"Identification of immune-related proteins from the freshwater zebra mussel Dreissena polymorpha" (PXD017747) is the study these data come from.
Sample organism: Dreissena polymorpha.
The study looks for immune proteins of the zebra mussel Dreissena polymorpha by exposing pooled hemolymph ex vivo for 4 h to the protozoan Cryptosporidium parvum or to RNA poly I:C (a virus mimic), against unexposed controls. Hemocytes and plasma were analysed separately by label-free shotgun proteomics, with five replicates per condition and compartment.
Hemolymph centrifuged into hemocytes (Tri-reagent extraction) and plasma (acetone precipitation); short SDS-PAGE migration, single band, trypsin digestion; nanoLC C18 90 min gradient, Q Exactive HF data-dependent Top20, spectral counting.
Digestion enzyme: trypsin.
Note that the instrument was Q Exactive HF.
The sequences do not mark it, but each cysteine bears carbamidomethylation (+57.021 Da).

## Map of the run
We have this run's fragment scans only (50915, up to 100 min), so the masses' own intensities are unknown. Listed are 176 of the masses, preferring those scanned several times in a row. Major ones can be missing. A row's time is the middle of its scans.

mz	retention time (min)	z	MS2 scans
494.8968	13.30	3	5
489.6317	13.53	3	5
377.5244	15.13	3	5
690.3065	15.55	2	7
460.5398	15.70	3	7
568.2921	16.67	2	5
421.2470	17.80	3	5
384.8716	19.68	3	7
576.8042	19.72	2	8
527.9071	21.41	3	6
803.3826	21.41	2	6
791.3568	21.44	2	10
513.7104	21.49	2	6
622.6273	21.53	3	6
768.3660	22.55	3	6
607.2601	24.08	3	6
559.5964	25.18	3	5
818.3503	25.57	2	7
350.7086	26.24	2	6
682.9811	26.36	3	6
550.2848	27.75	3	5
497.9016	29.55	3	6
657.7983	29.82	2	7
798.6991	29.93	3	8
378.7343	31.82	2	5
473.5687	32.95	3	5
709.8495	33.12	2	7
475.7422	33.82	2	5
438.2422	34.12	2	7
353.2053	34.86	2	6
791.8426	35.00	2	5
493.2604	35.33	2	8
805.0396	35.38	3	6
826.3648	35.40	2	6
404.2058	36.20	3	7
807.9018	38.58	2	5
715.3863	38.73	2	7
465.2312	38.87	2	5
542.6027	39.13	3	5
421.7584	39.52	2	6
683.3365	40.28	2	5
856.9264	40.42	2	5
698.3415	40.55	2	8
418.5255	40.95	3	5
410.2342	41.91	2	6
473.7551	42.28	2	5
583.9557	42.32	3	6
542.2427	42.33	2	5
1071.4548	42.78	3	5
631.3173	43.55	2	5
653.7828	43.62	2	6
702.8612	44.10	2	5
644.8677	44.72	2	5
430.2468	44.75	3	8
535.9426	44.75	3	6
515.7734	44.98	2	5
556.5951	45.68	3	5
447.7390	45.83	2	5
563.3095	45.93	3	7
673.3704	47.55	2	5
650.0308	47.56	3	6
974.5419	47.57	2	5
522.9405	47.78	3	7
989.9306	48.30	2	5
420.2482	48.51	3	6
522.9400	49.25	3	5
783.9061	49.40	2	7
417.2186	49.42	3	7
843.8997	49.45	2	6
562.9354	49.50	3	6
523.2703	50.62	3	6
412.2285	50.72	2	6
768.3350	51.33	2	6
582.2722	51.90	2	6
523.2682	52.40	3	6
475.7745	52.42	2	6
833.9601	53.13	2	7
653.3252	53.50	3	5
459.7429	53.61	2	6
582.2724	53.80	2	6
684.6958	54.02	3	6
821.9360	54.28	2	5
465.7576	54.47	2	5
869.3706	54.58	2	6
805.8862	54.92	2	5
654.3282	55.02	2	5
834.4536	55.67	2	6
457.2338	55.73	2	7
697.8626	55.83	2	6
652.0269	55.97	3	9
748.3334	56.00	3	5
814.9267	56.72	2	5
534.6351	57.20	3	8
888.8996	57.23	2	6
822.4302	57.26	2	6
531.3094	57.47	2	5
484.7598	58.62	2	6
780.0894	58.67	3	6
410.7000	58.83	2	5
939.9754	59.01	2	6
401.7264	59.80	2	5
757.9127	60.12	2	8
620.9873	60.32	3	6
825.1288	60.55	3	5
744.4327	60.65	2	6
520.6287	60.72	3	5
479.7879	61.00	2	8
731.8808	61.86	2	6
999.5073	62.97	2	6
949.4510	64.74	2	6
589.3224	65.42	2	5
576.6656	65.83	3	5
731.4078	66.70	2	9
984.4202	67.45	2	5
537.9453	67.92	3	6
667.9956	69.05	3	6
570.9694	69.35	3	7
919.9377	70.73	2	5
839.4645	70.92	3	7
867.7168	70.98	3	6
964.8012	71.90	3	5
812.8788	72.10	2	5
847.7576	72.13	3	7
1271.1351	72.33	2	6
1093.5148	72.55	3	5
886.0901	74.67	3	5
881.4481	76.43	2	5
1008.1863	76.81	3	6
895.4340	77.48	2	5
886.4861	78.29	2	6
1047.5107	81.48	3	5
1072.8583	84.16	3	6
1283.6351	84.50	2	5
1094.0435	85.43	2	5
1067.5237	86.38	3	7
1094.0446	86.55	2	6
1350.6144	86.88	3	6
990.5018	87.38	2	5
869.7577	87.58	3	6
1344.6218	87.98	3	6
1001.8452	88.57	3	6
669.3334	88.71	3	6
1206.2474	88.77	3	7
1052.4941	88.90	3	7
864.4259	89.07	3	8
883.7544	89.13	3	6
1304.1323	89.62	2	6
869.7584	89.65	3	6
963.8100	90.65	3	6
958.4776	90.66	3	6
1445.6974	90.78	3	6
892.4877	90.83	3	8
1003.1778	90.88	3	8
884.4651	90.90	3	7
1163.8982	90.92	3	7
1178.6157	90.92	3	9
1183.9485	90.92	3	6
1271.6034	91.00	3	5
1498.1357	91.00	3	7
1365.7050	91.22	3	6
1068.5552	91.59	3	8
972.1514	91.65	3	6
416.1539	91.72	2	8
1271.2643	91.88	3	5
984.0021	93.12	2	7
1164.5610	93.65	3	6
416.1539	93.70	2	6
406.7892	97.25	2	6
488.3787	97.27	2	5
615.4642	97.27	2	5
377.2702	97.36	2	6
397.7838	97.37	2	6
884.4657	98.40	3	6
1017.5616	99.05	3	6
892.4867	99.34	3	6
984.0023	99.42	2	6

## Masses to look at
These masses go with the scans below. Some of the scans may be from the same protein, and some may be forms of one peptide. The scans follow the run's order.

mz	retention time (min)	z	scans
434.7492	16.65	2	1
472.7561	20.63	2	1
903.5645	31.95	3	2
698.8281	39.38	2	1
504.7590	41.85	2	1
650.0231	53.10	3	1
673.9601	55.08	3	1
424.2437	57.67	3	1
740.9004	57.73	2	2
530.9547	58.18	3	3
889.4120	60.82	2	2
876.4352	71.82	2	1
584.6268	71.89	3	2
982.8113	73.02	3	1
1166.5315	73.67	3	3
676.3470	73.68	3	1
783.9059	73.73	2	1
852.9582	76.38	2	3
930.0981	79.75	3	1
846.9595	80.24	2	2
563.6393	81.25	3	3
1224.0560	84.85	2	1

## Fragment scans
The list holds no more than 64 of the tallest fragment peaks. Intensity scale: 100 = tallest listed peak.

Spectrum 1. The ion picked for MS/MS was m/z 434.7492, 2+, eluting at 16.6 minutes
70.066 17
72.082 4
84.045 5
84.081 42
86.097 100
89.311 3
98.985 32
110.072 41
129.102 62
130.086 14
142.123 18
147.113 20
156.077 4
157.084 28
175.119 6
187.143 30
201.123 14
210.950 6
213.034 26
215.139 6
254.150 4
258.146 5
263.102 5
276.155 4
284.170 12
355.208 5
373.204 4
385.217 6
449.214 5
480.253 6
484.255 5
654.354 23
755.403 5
Peak labels: 147.113 -> y1 +K | 284.170 -> y2 +H | 355.208 -> y3 +A | 484.255 -> y4 +E | 654.354 -> y6 +GI | 755.403 -> y7 +T | 215.139 -> b2 +LT | 129.102 -> y1-H2O | 130.086 -> y1-NH3 | 254.150 -> b3-H2O | 187.143 -> a2 | 84.045 -> imm. E-H2O | 84.081 -> imm. K-NH3 | 86.097 -> imm. L/I | 110.072 -> imm. H
Peptide: LTGIEAHK
Certainty: almost certain, 99%
Source protein: T-complex protein 1 subunit epsilon (DPMN_078867, A0A9D3YRZ6)

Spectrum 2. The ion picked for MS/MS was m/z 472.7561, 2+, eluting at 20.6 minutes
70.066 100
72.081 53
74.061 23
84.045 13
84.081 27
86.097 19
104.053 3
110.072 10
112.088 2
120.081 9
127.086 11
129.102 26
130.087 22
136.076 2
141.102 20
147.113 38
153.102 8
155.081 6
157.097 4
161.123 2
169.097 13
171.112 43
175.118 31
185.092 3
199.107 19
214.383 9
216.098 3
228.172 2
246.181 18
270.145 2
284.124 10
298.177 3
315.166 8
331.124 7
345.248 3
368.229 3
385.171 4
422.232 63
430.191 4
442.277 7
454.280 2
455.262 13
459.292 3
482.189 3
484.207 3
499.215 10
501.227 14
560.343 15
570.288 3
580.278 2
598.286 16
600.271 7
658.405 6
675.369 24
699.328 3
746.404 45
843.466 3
Peak labels: 147.113 -> y1 +K | 675.369 -> y6 | 746.404 -> y7 +A | 422.232 -> y8^2+ +P | 199.107 -> b2 +TP | 270.145 -> b3 +A | 455.262 -> b5 +GK | 129.102 -> y1-H2O | 130.087 -> y1-NH3 | 74.061 -> a1 | 171.112 -> a2 | 141.102 -> internal PA-CO | 169.097 -> internal PA | 70.066 -> imm. P | 84.081 -> imm. K-NH3 | 86.097 -> imm. L/I
Peptide: TPAGKLDDK
Certainty: highly likely, 95%
Source protein: Succinate dehydrogenase assembly factor 4, mitochondrial (DPMN_048233, A0A9D4D9K6)

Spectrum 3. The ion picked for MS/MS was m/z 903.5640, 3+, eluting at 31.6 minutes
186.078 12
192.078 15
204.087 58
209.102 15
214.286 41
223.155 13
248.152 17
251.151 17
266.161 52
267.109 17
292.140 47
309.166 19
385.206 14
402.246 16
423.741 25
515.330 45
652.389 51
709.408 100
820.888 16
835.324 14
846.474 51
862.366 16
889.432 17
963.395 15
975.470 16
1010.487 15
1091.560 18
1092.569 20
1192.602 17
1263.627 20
Peak labels: none
Peptide: none found

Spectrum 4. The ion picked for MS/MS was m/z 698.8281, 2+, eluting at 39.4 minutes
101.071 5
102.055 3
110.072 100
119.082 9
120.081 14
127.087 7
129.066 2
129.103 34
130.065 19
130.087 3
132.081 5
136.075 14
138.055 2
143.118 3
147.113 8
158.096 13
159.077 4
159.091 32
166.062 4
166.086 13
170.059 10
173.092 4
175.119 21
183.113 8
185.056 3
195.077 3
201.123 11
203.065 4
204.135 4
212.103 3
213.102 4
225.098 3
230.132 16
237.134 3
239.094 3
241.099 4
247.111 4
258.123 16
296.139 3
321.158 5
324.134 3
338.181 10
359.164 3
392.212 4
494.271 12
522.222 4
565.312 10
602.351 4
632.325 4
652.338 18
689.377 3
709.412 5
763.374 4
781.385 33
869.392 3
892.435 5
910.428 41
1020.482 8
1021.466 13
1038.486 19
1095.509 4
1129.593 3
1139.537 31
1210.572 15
Peak labels: 175.119 -> y1 +R | 338.181 -> y2 +Y | 494.271 -> y4 +GV | 565.312 -> y5 +A | 652.338 -> y6 +S | 781.385 -> y7 +E | 910.428 -> y8 +E | 1038.486 -> y9 +Q | 1139.537 -> y10 +T | 1210.572 -> y11 +A | 258.123 -> b2 +WA | 359.164 -> b3 +T | 321.158 -> y2-NH3 | 763.374 -> y7-H2O | 1020.482 -> y9-H2O | 1021.466 -> y9-NH3 | 230.132 -> a2 | 129.066 -> internal AG | 159.077 -> internal SA | 173.092 -> internal AT | 101.071 -> imm. Q | 102.055 -> imm. E | 136.075 -> imm. Y | 159.091 -> imm. W
Peptide: WATQEESAGVYR
Certainty: almost certain, 99%
Source protein: Chitin-binding type-2 domain-containing protein (DPMN_002023, A0A9D4MM16)

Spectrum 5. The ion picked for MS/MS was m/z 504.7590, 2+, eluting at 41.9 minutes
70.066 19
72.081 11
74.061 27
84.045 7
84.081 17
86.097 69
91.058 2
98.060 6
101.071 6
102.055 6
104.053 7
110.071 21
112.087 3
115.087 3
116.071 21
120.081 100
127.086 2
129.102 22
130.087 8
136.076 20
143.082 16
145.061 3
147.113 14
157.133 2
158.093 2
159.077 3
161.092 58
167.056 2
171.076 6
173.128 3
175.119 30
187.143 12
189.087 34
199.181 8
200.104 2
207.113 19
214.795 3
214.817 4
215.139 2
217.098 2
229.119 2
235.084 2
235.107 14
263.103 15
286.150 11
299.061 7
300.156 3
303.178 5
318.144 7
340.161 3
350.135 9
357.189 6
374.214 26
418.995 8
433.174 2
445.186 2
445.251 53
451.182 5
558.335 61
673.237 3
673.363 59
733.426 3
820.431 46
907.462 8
Peak labels: 175.119 -> y1 +R | 303.178 -> y2 +Q | 374.214 -> y3 +A | 445.251 -> y4 +A | 558.335 -> y5 +L | 673.363 -> y6 +D | 820.431 -> y7 +F | 907.462 -> y8 +S | 189.087 -> b2 +TS | 451.182 -> b4 +FD | 158.093 -> y1-NH3 | 286.150 -> y2-NH3 | 357.189 -> y3-NH3 | 171.076 -> b2-H2O | 318.144 -> b3-H2O | 433.174 -> b4-H2O | 74.061 -> a1 | 161.092 -> a2 | 115.087 -> internal AA-CO | 143.082 -> internal AA | 200.104 -> internal AQ | 207.113 -> internal SF-CO | 217.098 -> internal SF-H2O | 229.119 -> internal DL | 235.107 -> internal SF | 263.103 -> internal FD | 300.156 -> internal DLA | 350.135 -> internal SFD | 84.045 -> imm. Q-NH3 | 86.097 -> imm. L/I | 101.071 -> imm. Q | 112.087 -> imm. R-NH3 | 120.081 -> imm. F
Peptide: TSFDLAAQR
Certainty: almost certain, 99%
Source protein: Thiaminase-2/PQQC domain-containing protein (DPMN_125119, A0A9D4GTD5)

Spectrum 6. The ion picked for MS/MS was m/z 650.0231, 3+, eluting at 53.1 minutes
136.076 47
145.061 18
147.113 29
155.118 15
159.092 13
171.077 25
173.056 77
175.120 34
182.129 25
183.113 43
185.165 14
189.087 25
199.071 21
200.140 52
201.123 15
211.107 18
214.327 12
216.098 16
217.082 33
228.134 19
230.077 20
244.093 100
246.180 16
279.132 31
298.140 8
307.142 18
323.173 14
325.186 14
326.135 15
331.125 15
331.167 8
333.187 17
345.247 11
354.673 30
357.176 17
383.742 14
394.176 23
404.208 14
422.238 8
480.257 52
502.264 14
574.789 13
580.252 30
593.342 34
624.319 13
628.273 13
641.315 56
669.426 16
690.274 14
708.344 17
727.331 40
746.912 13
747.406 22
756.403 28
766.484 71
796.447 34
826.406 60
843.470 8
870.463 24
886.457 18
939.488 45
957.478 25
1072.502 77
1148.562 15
Peak labels: 147.113 -> y1 +K | 246.180 -> y2 +V | 345.247 -> y3 +V | 669.426 -> y6 +PQV | 766.484 -> y7 +P | 383.742 -> y7^2+ | 746.912 -> y14^2+ | 796.447 -> y15^2+ +V | 173.056 -> b2 +DG | 244.093 -> b3 +A | 357.176 -> b4 +L | 145.061 -> a2 | 216.098 -> a3 | 323.173 -> internal PPQ | 325.186 -> internal PQV | 422.238 -> internal PPQV
Peptide: DGALVVRPDSGDPPQVVVK
Certainty: almost certain, 99%
Source protein: Nicotinamide phosphoribosyltransferase (DPMN_130006, A0A9D4H6T9)

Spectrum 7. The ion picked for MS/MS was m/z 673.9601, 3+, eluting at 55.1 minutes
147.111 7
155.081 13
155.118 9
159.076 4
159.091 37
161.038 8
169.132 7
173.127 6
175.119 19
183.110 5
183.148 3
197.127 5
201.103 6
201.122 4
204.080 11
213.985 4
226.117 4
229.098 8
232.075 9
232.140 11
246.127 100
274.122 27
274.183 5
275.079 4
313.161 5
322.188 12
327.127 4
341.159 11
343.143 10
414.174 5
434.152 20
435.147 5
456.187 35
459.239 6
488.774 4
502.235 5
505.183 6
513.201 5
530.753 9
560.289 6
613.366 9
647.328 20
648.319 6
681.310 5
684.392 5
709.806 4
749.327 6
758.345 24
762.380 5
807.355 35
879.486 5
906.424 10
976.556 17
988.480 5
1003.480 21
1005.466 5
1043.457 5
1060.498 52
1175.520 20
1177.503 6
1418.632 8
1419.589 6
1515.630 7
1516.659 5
Peak labels: 175.119 -> y1 +R | 322.188 -> y2 +F | 459.239 -> y3 +H | 560.289 -> y4 +T | 647.328 -> y5 +S | 807.355 -> y6 +C | 906.424 -> y7 +V | 1003.480 -> y8 +P | 502.235 -> y8^2+ | 1060.498 -> y9 +G | 530.753 -> y9^2+ | 1175.520 -> y10 +D | 681.310 -> y11^2+ +W | 1418.632 -> y12 +G | 709.806 -> y12^2+ | 758.345 -> y13^2+ +P | 274.122 -> b2 +CI | 434.152 -> b3 +C | 505.183 -> b4 +A | 1043.457 -> y9-NH3 | 749.327 -> y13-H2O^2+ | 246.127 -> a2 | 155.081 -> internal PG | 169.132 -> internal PV-CO | 197.127 -> internal PV | 204.080 -> internal CA-CO | 226.117 -> internal APG | 232.075 -> internal CA | 341.159 -> internal PGW | 456.187 -> internal PGWD | 159.091 -> imm. W
Peptide: CICAPGWDGPVCSTHFR
Certainty: almost certain, 99%
Source protein: WSC domain-containing protein (DPMN_146492, A0A9D4FAE9)

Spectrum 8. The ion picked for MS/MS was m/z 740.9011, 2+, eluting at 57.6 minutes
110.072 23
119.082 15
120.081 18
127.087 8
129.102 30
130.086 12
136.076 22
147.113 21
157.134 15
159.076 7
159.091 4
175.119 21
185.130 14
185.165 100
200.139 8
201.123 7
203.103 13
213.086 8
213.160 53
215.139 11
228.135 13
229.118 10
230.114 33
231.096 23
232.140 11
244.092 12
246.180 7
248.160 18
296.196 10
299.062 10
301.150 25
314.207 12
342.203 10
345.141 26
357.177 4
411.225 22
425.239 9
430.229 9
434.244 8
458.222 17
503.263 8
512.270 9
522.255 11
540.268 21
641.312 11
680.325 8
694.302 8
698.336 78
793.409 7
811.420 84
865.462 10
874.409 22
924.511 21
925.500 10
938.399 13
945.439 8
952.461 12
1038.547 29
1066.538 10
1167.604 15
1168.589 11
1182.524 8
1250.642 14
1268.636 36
Peak labels: 147.113 -> y1 +K | 246.180 -> y2 +V | 434.244 -> y4 +GM | 865.462 -> y8 | 1066.538 -> y10 +NS | 129.102 -> y1-H2O | 130.086 -> y1-NH3 | 120.081 -> imm. F
Peptide: TKALNSGFVQGMVK via the M+1 peak
Certainty: highly likely, 85%
Source protein: Thiaminase-2/PQQC domain-containing protein (DPMN_125119, A0A9D4GTD5)

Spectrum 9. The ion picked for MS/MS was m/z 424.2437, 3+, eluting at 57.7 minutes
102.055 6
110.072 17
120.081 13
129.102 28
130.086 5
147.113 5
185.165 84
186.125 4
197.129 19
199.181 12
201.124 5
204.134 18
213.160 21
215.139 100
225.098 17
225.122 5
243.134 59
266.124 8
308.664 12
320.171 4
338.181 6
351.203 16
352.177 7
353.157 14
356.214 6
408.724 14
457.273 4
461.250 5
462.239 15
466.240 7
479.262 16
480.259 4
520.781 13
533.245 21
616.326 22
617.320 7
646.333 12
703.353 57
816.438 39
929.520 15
Peak labels: 147.113 -> y1 +K | 204.134 -> y2 +G | 351.203 -> y3 +F | 479.262 -> y4 +Q | 616.326 -> y5 +H | 308.664 -> y5^2+ | 703.353 -> y6 +S | 352.177 -> y6^2+ | 816.438 -> y7 +L | 408.724 -> y7^2+ | 929.520 -> y8 +I | 213.160 -> b2 +VL | 129.102 -> y1-H2O | 130.086 -> y1-NH3 | 186.125 -> y2-H2O | 461.250 -> y4-H2O | 462.239 -> y4-NH3 | 520.781 -> y9-H2O^2+ | 185.165 -> a2 | 201.124 -> internal LS | 215.139 -> internal LE-CO | 225.098 -> internal SH | 225.122 -> internal LE-H2O | 243.134 -> internal LE | 266.124 -> internal HQ | 320.171 -> internal LSH-H2O | 338.181 -> internal LSH | 353.157 -> internal SHQ | 466.240 -> internal LSHQ | 102.055 -> imm. E | 110.072 -> imm. H | 120.081 -> imm. F
Peptide: VLEILSHQFGK
Certainty: almost certain, 99%
Source protein: Nicotinamide phosphoribosyltransferase (DPMN_130006, A0A9D4H6T9)

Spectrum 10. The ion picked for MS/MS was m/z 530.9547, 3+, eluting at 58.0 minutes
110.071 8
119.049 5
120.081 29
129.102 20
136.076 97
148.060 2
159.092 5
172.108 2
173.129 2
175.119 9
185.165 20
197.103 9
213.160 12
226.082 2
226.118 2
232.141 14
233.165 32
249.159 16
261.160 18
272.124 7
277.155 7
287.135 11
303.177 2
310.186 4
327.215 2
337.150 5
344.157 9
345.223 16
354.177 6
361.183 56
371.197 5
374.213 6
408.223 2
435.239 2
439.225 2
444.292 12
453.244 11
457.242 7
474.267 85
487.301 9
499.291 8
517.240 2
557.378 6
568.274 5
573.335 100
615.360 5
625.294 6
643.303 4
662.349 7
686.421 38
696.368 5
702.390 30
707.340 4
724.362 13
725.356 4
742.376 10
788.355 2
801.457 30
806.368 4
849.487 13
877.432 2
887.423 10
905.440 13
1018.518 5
Peak labels: none
Peptide: none found
Several fragments fit a peptide of similar m/z: FLVSQLAAGR, charge 2, m/z 531.31; its peaks: 175.119 -> y1 | 232.141 -> y2 | 261.160 -> b2 | 303.177 -> y3 | 374.213 -> y4 | 487.301 -> y5 | 615.360 -> y6 | 702.390 -> y7 | 801.457 -> y8

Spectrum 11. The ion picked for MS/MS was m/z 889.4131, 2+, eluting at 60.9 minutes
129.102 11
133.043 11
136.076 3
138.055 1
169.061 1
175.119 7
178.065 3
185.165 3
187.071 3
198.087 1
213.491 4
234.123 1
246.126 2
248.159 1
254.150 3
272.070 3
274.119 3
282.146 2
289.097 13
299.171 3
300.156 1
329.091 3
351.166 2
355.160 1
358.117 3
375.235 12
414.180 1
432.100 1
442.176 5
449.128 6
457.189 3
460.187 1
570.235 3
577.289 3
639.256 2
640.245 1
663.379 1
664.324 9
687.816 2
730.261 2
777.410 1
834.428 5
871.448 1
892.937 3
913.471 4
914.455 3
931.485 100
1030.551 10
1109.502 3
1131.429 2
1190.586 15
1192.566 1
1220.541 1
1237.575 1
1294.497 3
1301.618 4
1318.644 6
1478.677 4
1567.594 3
Peak labels: 175.119 -> y1 +R | 375.235 -> y3 +SL | 577.289 -> y5 +SD | 664.324 -> y6 +S | 777.410 -> y7 +L | 834.428 -> y8 +G | 931.485 -> y9 +P | 1030.551 -> y10 +V | 1190.586 -> y11 +C | 1318.644 -> y12 +Q | 1478.677 -> y13 +C | 187.071 -> b2 +EG | 300.156 -> b3 +I | 460.187 -> b4 +C | 913.471 -> y9-H2O | 914.455 -> y9-NH3 | 1301.618 -> y12-NH3 | 169.061 -> b2-H2O | 282.146 -> b3-H2O | 442.176 -> b4-H2O | 570.235 -> b5-H2O | 730.261 -> b6-H2O | 254.150 -> internal VPG | 289.097 -> internal CQ | 414.180 -> internal CVPG | 449.128 -> internal CQC | 133.043 -> imm. C(cam)
Peptide: EGICQCVPGLSSDSLR
Certainty: more likely than not, 75%

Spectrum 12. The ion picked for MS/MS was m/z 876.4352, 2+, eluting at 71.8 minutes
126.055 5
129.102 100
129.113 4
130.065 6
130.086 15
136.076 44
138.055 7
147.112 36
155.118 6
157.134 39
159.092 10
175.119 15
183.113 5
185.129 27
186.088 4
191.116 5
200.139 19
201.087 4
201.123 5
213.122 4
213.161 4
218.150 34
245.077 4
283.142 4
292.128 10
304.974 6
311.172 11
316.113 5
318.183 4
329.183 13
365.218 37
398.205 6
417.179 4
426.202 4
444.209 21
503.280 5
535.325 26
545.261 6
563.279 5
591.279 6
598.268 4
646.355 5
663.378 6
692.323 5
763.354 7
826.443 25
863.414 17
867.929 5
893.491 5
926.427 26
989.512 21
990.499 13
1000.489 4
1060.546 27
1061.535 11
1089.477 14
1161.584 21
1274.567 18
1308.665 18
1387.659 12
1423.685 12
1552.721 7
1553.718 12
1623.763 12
Peak labels: 147.112 -> y1 +K | 218.150 -> y2 +A | 365.218 -> y3 +F | 535.325 -> y5 +GL | 663.378 -> y6 +Q | 826.443 -> y7 +Y | 989.512 -> y8 +Y | 1060.546 -> y9 +A | 1161.584 -> y10 +T | 1308.665 -> y11 +F | 1423.685 -> y12 +D | 1552.721 -> y13 +E | 1623.763 -> y14 +A | 200.139 -> b2 +KA | 329.183 -> b3 +E | 444.209 -> b4 +D | 591.279 -> b5 +F | 692.323 -> b6 +T | 763.354 -> b7 +A | 926.427 -> b8 +Y | 1089.477 -> b9 +Y | 1274.567 -> b11 +QG | 1387.659 -> b12 +L | 129.102 -> y1-H2O | 130.086 -> y1-NH3 | 201.123 -> y2-NH3 | 646.355 -> y6-NH3 | 183.113 -> b2-NH3 | 311.172 -> b3-H2O | 426.202 -> b4-H2O | 563.279 -> a5 | 867.929 -> p-NH3^2+ | 186.088 -> internal QG | 201.087 -> internal AE | 245.077 -> internal ED | 292.128 -> internal YQ | 316.113 -> internal AED | 318.183 -> internal GLF | 136.076 -> imm. Y | 1553.718 -> y13 M+1
Peptide: KAEDFTAYYQGLFAK
Certainty: almost certain, 99%
Source protein: Thiaminase-2/PQQC domain-containing protein (DPMN_125119, A0A9D4GTD5)

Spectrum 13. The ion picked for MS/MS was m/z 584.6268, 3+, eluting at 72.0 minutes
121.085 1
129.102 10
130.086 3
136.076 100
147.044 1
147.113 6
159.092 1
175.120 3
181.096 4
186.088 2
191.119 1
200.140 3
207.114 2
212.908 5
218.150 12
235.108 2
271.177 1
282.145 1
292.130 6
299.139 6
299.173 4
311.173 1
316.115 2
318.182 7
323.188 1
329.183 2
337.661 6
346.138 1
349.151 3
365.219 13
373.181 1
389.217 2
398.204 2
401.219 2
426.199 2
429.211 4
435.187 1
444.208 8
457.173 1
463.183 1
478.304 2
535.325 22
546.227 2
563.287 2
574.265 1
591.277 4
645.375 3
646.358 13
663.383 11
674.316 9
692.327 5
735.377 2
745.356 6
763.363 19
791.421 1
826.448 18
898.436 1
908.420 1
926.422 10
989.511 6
The same neutral mass as scan 12, in a different charge state and at about the same time. Recurring here: scan 12's b8, y1, y2, y3, y5, y6, y7 and y8.
Peak labels: 147.113 -> y1 +K | 218.150 -> y2 +A | 365.219 -> y3 +F | 478.304 -> y4 +L | 535.325 -> y5 +G | 663.383 -> y6 +Q | 826.448 -> y7 +Y | 989.511 -> y8 +Y | 200.140 -> b2 +KA | 329.183 -> b3 +E | 444.208 -> b4 +D | 591.277 -> b5 +F | 692.327 -> b6 +T | 763.363 -> b7 +A | 926.422 -> b8 +Y | 129.102 -> y1-H2O | 130.086 -> y1-NH3 | 646.358 -> y6-NH3 | 311.173 -> b3-H2O | 426.199 -> b4-H2O | 674.316 -> b6-H2O | 337.661 -> b6-H2O^2+ | 745.356 -> b7-H2O | 373.181 -> b7-H2O^2+ | 908.420 -> b8-H2O | 563.287 -> a5 | 898.436 -> a8 | 186.088 -> internal QG | 207.114 -> internal AY-CO | 235.108 -> internal AY | 292.130 -> internal YQ | 299.173 -> internal QGL | 316.115 -> internal AED | 318.182 -> internal GLF | 349.151 -> internal YQG | 389.217 -> internal GLFA | 435.187 -> internal DFTA | 463.183 -> internal AEDF | 136.076 -> imm. Y
Peptide: KAEDFTAYYQGLFAK
Certainty: almost certain, 99%
Source protein: Thiaminase-2/PQQC domain-containing protein (DPMN_125119, A0A9D4GTD5)

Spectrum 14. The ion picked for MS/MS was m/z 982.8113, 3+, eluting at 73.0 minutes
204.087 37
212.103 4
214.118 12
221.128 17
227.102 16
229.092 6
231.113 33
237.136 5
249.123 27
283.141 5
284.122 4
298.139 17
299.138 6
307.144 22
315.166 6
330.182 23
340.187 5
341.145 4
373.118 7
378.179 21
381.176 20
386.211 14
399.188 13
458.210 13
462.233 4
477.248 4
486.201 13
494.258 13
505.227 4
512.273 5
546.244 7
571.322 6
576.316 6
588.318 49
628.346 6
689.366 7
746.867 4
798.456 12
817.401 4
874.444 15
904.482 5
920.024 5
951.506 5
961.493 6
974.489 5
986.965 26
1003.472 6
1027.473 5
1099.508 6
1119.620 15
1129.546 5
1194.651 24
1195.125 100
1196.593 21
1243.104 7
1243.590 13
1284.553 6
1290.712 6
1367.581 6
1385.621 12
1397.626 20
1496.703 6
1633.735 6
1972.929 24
Peak labels: 307.144 -> y2 +CK | 378.179 -> y3 +A | 588.318 -> y5 +PI | 689.366 -> y6 +T | 874.444 -> y8 +GQ | 1003.472 -> y9 +E | 1397.626 -> y12 +SCF | 1496.703 -> y13 +V | 1633.735 -> y14 +H | 1972.929 -> y17 +PIE | 986.965 -> y17^2+ | 1129.546 -> y20^2+ +ATI | 249.123 -> b2 +FT | 462.233 -> b4 +VN | 231.113 -> b2-H2O | 330.182 -> b3-H2O | 1027.473 -> b18-H2O^2+ | 221.128 -> a2 | 298.139 -> internal PEA | 315.166 -> internal TVN | 340.187 -> internal PIE | 341.145 -> internal NPE | 399.188 -> internal PEAT | 477.248 -> internal PIEH | 512.273 -> internal PEATI | 576.316 -> internal PIEHV
Peptide: FTVNPEATIPIEHVSCFEGQTPIACK via the M+1 peak
Certainty: almost certain, 98%
Source protein: Chitin-binding type-2 domain-containing protein (DPMN_002023, A0A9D4MM16)

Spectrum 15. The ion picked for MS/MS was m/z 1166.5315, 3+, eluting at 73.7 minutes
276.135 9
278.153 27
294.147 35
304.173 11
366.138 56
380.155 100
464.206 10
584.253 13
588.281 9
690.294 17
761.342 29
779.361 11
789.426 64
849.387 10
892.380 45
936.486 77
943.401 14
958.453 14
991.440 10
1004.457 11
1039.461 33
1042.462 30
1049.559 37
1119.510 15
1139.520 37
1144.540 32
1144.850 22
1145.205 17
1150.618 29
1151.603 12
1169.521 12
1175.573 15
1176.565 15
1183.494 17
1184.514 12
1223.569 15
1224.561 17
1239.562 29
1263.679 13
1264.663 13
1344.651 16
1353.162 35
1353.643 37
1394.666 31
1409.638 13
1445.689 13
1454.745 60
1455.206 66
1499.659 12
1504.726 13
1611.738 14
Peak labels: none
Peptide: unidentified
Several fragments fit a peptide of similar m/z: FRCPEAMFQPSFLGMESAGIHETTYNSIM[Oxidation]K, charge 3, m/z 1165.87; its peaks: 294.147 -> y2 | 464.206 -> b3 | 761.342 -> b6 | 892.380 -> b7 | 1239.562 -> y10 | 1611.738 -> b13

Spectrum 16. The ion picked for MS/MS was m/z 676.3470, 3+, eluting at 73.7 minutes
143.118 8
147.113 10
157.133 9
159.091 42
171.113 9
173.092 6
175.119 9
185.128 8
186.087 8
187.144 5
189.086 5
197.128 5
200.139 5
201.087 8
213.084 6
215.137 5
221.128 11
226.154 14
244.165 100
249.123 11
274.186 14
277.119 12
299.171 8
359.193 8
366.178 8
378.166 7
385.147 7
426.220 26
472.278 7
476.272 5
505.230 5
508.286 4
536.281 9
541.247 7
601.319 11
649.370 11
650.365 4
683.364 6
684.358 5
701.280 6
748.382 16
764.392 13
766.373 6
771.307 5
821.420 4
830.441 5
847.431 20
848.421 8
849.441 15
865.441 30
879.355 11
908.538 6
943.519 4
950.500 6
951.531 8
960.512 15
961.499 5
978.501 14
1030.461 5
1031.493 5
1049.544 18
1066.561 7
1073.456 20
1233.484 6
Peak labels: 147.113 -> y1 +K | 244.165 -> y2 +P | 359.193 -> y3 +D | 472.278 -> y4 +I | 601.319 -> y5 +E | 748.382 -> y6 +F | 849.441 -> y7 +T | 171.113 -> b2 +VA | 536.281 -> b5 +VEH | 649.370 -> b6 +L | 764.392 -> b7 +D | 865.441 -> b8 +T | 226.154 -> y2-H2O | 1031.493 -> y9-H2O | 847.431 -> b8-H2O | 960.512 -> b9-H2O | 143.118 -> a2 | 508.286 -> a5 | 157.133 -> internal IA-CO | 173.092 -> internal AE-CO | 185.128 -> internal IA | 187.144 -> internal TI-CO | 197.128 -> internal TI-H2O | 201.087 -> internal AE | 215.137 -> internal TI | 221.128 -> internal TF-CO | 249.123 -> internal TF | 277.119 -> internal FE | 366.178 -> internal VEH | 378.166 -> internal ETF | 505.230 -> internal FEID
Peptide: VAVEHLDTIAETFEIDPK
Certainty: almost certain, 99%
Source protein: T-complex protein 1 subunit epsilon (DPMN_078867, A0A9D3YRZ6)

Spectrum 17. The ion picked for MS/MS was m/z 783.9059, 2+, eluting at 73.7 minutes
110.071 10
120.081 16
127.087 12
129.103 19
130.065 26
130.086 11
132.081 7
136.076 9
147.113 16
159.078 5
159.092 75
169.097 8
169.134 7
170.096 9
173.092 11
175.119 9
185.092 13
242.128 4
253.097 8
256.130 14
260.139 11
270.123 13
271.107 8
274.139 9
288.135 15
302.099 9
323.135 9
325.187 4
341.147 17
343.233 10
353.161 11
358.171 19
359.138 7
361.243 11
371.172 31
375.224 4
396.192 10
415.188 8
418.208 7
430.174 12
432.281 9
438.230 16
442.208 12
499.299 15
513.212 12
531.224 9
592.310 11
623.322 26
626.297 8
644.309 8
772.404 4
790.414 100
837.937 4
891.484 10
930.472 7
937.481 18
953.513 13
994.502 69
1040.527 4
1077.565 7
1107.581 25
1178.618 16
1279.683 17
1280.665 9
Peak labels: 147.113 -> y1 +K | 361.243 -> y3 +TL | 432.281 -> y4 +A | 592.310 -> y5 +C | 790.414 -> y7 +PT | 937.481 -> y8 +F | 994.502 -> y9 +G | 1107.581 -> y10 +L | 1178.618 -> y11 +A | 1279.683 -> y12 +T | 288.135 -> b2 +WT | 129.103 -> y1-H2O | 130.086 -> y1-NH3 | 343.233 -> y3-H2O | 772.404 -> y7-H2O | 270.123 -> b2-H2O | 371.172 -> b3-H2O | 442.208 -> b4-H2O | 260.139 -> a2 | 173.092 -> internal TA | 256.130 -> internal TTA-H2O | 274.139 -> internal TTA | 359.138 -> internal PTC | 430.174 -> internal PTCA | 531.224 -> internal PTCAT | 644.309 -> internal PTCATL | 120.081 -> imm. F | 159.092 -> imm. W
Peptide: WTTALGFPTCATLK
Certainty: almost certain, 99%
Source protein: Uncharacterized protein (DPMN_071989, A0A9D4BW61)

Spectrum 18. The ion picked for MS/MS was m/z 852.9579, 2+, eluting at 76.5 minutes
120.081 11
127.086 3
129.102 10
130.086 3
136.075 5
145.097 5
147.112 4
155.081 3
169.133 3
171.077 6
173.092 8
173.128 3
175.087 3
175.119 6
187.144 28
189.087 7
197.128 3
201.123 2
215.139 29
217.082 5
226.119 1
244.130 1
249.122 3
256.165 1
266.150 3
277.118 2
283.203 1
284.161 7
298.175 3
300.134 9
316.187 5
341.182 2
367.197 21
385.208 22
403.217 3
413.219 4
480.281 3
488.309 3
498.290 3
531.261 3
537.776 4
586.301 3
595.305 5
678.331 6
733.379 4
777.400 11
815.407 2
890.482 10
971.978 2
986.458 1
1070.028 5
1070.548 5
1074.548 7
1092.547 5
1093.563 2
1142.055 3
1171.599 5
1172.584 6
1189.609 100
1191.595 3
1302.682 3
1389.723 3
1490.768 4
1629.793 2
Peak labels: 175.119 -> y1 +R | 531.261 -> y4 +NNQ | 678.331 -> y5 +F | 777.400 -> y6 +V | 890.482 -> y7 +I | 1092.547 -> y8 +W[Oxidation] | 1189.609 -> y9 +P | 595.305 -> y9^2+ | 1302.682 -> y10 +I | 1389.723 -> y11 +S | 1490.768 -> y12 +T | 215.139 -> b2 +TI | 316.187 -> b3 +T | 403.217 -> b4 +S | 1172.584 -> y9-NH3 | 197.128 -> b2-H2O | 298.175 -> b3-H2O | 385.208 -> b4-H2O | 498.290 -> b5-H2O | 187.144 -> a2 | 171.077 -> internal TS-H2O | 173.128 -> internal SI-CO | 189.087 -> internal TS | 201.123 -> internal SI | 300.134 -> internal PW[Oxidation] | 413.219 -> internal IPW[Oxidation] | 120.081 -> imm. F
Peptide: TITSIPW[Oxidation]IVFNNQR
Certainty: more likely than not, 75%
Source protein: Uncharacterized protein (DPMN_037633, A0A9D4MFQ2), if the peptide is right

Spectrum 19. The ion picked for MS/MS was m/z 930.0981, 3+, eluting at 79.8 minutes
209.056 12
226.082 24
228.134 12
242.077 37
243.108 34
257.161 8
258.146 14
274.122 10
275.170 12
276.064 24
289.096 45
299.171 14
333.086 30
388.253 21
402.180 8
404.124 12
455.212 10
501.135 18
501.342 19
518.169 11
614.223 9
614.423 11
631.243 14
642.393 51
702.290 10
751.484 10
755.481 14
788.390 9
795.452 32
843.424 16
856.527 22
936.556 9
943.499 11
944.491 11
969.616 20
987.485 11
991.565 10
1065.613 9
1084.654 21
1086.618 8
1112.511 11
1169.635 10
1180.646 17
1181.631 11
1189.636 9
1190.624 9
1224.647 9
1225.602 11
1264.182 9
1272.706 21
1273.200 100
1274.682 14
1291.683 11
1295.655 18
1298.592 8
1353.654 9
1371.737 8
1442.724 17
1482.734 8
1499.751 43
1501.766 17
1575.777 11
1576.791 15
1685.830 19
Peak labels: 275.170 -> y2 +QK | 388.253 -> y3 +L | 501.342 -> y4 +L | 614.423 -> y5 +L | 751.484 -> y6 +H | 936.556 -> y8 +AN | 1065.613 -> y9 +E | 1180.646 -> y10 +D | 1295.655 -> y11 +D | 1442.724 -> y12 +F | 1499.751 -> y13 +G | 1685.830 -> y14 +W | 843.424 -> y14^2+ | 276.064 -> b2 +DC | 333.086 -> b3 +G | 404.124 -> b4 +A | 518.169 -> b5 +N | 631.243 -> b6 +L | 702.290 -> b7 +A | 257.161 -> y2-H2O | 258.146 -> y2-NH3 | 1482.734 -> y13-NH3 | 501.135 -> b5-NH3 | 614.223 -> b6-NH3 | 289.096 -> internal CGA | 299.171 -> internal ANL | 402.180 -> internal ICQ
Peptide: DCGANLAICQWGFDDEANHLLLQK
Certainty: almost certain, 99%
Source protein: T-complex protein 1 subunit epsilon (DPMN_078867, A0A9D3YRZ6)
Likely co-fragmented peptide: NQPSFSGIRPSVTMTVDLTLPVSALR, charge 3, m/z 929.51; its peaks: 243.108 -> b2 | 642.393 -> y6 | 755.481 -> y7 | 856.527 -> y8 | 969.616 -> y9

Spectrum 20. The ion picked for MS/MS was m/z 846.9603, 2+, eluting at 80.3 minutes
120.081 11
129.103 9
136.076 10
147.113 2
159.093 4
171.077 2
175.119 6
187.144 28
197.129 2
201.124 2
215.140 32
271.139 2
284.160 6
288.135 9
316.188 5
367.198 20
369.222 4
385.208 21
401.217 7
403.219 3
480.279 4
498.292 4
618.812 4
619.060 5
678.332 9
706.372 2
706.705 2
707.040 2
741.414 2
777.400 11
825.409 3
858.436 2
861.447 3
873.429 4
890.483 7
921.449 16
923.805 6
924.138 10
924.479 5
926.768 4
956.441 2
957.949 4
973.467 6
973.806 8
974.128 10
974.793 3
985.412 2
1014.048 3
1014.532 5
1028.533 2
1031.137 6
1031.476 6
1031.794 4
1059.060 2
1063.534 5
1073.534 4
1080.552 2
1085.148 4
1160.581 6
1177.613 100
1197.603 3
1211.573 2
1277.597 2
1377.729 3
Peak labels: 175.119 -> y1 +R | 678.332 -> y5 | 777.400 -> y6 +V | 890.483 -> y7 +I | 1080.552 -> y8 +W[Trp->Kynurenin] | 1177.613 -> y9 +P | 1377.729 -> y11 +SI | 215.140 -> b2 +TI | 316.188 -> b3 +T | 403.219 -> b4 +S | 1063.534 -> y8-NH3 | 1160.581 -> y9-NH3 | 197.129 -> b2-H2O | 385.208 -> b4-H2O | 498.292 -> b5-H2O | 187.144 -> a2 | 201.124 -> internal SI | 288.135 -> internal PW[Trp->Kynurenin] | 401.217 -> internal IPW[Trp->Kynurenin] | 120.081 -> imm. F | 159.093 -> imm. W
Peptide: TITSIPW[Trp->Kynurenin]IVFNNQR
Certainty: highly likely, 90%
Source protein: Uncharacterized protein (DPMN_037633, A0A9D4MFQ2)

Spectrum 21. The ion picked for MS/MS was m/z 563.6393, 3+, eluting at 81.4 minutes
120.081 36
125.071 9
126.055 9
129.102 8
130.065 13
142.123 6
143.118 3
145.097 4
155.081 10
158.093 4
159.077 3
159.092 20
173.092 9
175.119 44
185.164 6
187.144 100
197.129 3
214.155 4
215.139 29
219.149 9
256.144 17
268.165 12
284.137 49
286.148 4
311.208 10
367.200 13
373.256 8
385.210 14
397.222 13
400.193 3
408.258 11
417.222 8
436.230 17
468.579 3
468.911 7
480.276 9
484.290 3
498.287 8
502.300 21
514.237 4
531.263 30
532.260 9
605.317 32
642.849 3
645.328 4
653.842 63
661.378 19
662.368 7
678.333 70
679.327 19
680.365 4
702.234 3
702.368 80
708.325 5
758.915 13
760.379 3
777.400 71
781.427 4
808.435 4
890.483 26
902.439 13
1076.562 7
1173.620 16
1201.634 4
Against scan 20, the neutral mass is about 4.01 Da lighter. Shared peaks include scan 20's b2, y1, y5, y6 and y7. Shifted by that mass: scan 20's y8 to 1076.562, y9 to 1173.620.
Peak labels: 175.119 -> y1 +R | 417.222 -> y3 +NQ | 531.263 -> y4 +N | 678.333 -> y5 +F | 777.400 -> y6 +V | 890.483 -> y7 +I | 1076.562 -> y8 +W | 1173.620 -> y9 +P | 215.139 -> b2 +TI | 158.093 -> y1-NH3 | 286.148 -> y2-NH3 | 400.193 -> y3-NH3 | 514.237 -> y4-NH3 | 760.379 -> y6-NH3 | 197.129 -> b2-H2O | 385.210 -> b4-H2O | 498.287 -> b5-H2O | 781.427 -> b7-H2O | 187.144 -> a2 | 256.144 -> internal PW-CO | 284.137 -> internal PW | 397.222 -> internal IPW | 120.081 -> imm. F | 159.092 -> imm. W
Peptide: TITSIPWIVFNNQR
Certainty: highly likely, 90%
Source protein: Uncharacterized protein (DPMN_037633, A0A9D4MFQ2)

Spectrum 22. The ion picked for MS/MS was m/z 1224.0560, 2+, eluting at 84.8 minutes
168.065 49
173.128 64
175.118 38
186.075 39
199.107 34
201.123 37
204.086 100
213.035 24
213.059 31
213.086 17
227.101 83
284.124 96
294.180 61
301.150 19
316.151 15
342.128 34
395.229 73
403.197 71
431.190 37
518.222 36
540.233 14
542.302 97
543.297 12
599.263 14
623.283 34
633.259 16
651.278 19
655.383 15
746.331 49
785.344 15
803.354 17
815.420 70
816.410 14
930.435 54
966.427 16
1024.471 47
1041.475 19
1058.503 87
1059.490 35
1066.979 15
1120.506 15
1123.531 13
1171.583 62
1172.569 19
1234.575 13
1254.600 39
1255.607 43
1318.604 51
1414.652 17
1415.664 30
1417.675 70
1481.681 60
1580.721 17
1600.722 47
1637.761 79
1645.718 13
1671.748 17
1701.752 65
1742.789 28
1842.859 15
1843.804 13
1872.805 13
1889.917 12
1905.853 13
Peak labels: 294.180 -> y2 +FK | 395.229 -> y3 +T | 542.302 -> y4 +F | 655.383 -> y5 +I | 815.420 -> y6 +C | 930.435 -> y7 +D | 1058.503 -> y8 +Q | 1171.583 -> y9 +I | 1318.604 -> y10 +M[Oxidation] | 1481.681 -> y11 +Y | 1701.752 -> y13 +GY | 1905.853 -> y15 +GF | 201.123 -> b2 +SL | 316.151 -> b3 +D | 599.263 -> b6 +PEG | 746.331 -> b7 +F | 803.354 -> b8 +G | 966.427 -> b9 +Y | 1041.475 -> y8-NH3 | 1417.675 -> y11-CH4SO | 1637.761 -> y13-CH4SO | 785.344 -> b8-H2O | 173.128 -> a2 | 199.107 -> internal PE-CO | 213.086 -> internal DP | 227.101 -> internal PE | 284.124 -> internal PEG | 342.128 -> internal DPE | 431.190 -> internal PEGF | 651.278 -> internal PEGFGY
Peptide: SLDPEGFGYYM[Oxidation]IQDCIFTFK
Certainty: almost certain, 99%
Source protein: Thiaminase-2/PQQC domain-containing protein (DPMN_125119, A0A9D4GTD5)

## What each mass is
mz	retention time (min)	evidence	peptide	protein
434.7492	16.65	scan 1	LTGIEAHK	T-complex protein 1 subunit epsilon (A0A9D3YRZ6)
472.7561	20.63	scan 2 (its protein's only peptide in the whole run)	TPAGKLDDK	Succinate dehydrogenase assembly factor 4, mitochondrial (A0A9D4D9K6) (rests on one peptide)
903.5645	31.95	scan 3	unknown	-
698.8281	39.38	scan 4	WATQEESAGVYR	Chitin-binding type-2 domain-containing protein (A0A9D4MM16)
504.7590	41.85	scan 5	TSFDLAAQR	Thiaminase-2/PQQC domain-containing protein (A0A9D4GTD5)
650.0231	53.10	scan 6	DGALVVRPDSGDPPQVVVK	Nicotinamide phosphoribosyltransferase (A0A9D4H6T9)
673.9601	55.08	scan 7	CICAPGWDGPVCSTHFR	WSC domain-containing protein (A0A9D4FAE9)
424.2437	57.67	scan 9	VLEILSHQFGK	Nicotinamide phosphoribosyltransferase (A0A9D4H6T9)
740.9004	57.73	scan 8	TKALNSGFVQGMVK via the M+1 peak	Thiaminase-2/PQQC domain-containing protein (A0A9D4GTD5)
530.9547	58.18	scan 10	unknown	-
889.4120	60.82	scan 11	EGICQCVPGLSSDSLR (uncertain)	-
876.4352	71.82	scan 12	KAEDFTAYYQGLFAK	Thiaminase-2/PQQC domain-containing protein (A0A9D4GTD5)
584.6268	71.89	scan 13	KAEDFTAYYQGLFAK	Thiaminase-2/PQQC domain-containing protein (A0A9D4GTD5)
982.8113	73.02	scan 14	FTVNPEATIPIEHVSCFEGQTPIACK via the M+1 peak	Chitin-binding type-2 domain-containing protein (A0A9D4MM16)
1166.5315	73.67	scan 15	unknown	-
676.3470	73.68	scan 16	VAVEHLDTIAETFEIDPK	T-complex protein 1 subunit epsilon (A0A9D3YRZ6)
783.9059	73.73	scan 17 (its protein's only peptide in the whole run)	WTTALGFPTCATLK	Uncharacterized protein (A0A9D4BW61) (rests on one peptide)
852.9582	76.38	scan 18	TITSIPW[Oxidation]IVFNNQR (uncertain)	Uncharacterized protein (A0A9D4MFQ2), if the peptide is right
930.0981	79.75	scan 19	DCGANLAICQWGFDDEANHLLLQK	T-complex protein 1 subunit epsilon (A0A9D3YRZ6)
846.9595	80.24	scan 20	TITSIPW[Trp->Kynurenin]IVFNNQR	Uncharacterized protein (A0A9D4MFQ2)
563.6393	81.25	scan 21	TITSIPWIVFNNQR	Uncharacterized protein (A0A9D4MFQ2)
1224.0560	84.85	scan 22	SLDPEGFGYYM[Oxidation]IQDCIFTFK	Thiaminase-2/PQQC domain-containing protein (A0A9D4GTD5)

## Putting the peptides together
- Scans 1, 16 and 19: 3 peptides of T-complex protein 1 subunit epsilon (DPMN_078867, A0A9D3YRZ6). These scans cover residues 28-35, 143-160 and 294-317 of its 541 residues.
- Scans 4 and 14: 2 peptides of Chitin-binding type-2 domain-containing protein (DPMN_002023, A0A9D4MM16). These scans cover residues 202-213 and 497-522 of its 594 residues.
- Scans 5, 8, 12, 13 and 22: 4 peptides of Thiaminase-2/PQQC domain-containing protein (DPMN_125119, A0A9D4GTD5). These scans cover residues 50-63, 65-84, 87-95 and 108-122 of its 216 residues.
- Scans 6 and 9: 2 peptides of Nicotinamide phosphoribosyltransferase (DPMN_130006, A0A9D4H6T9). These scans cover residues 301-330 of its 484 residues.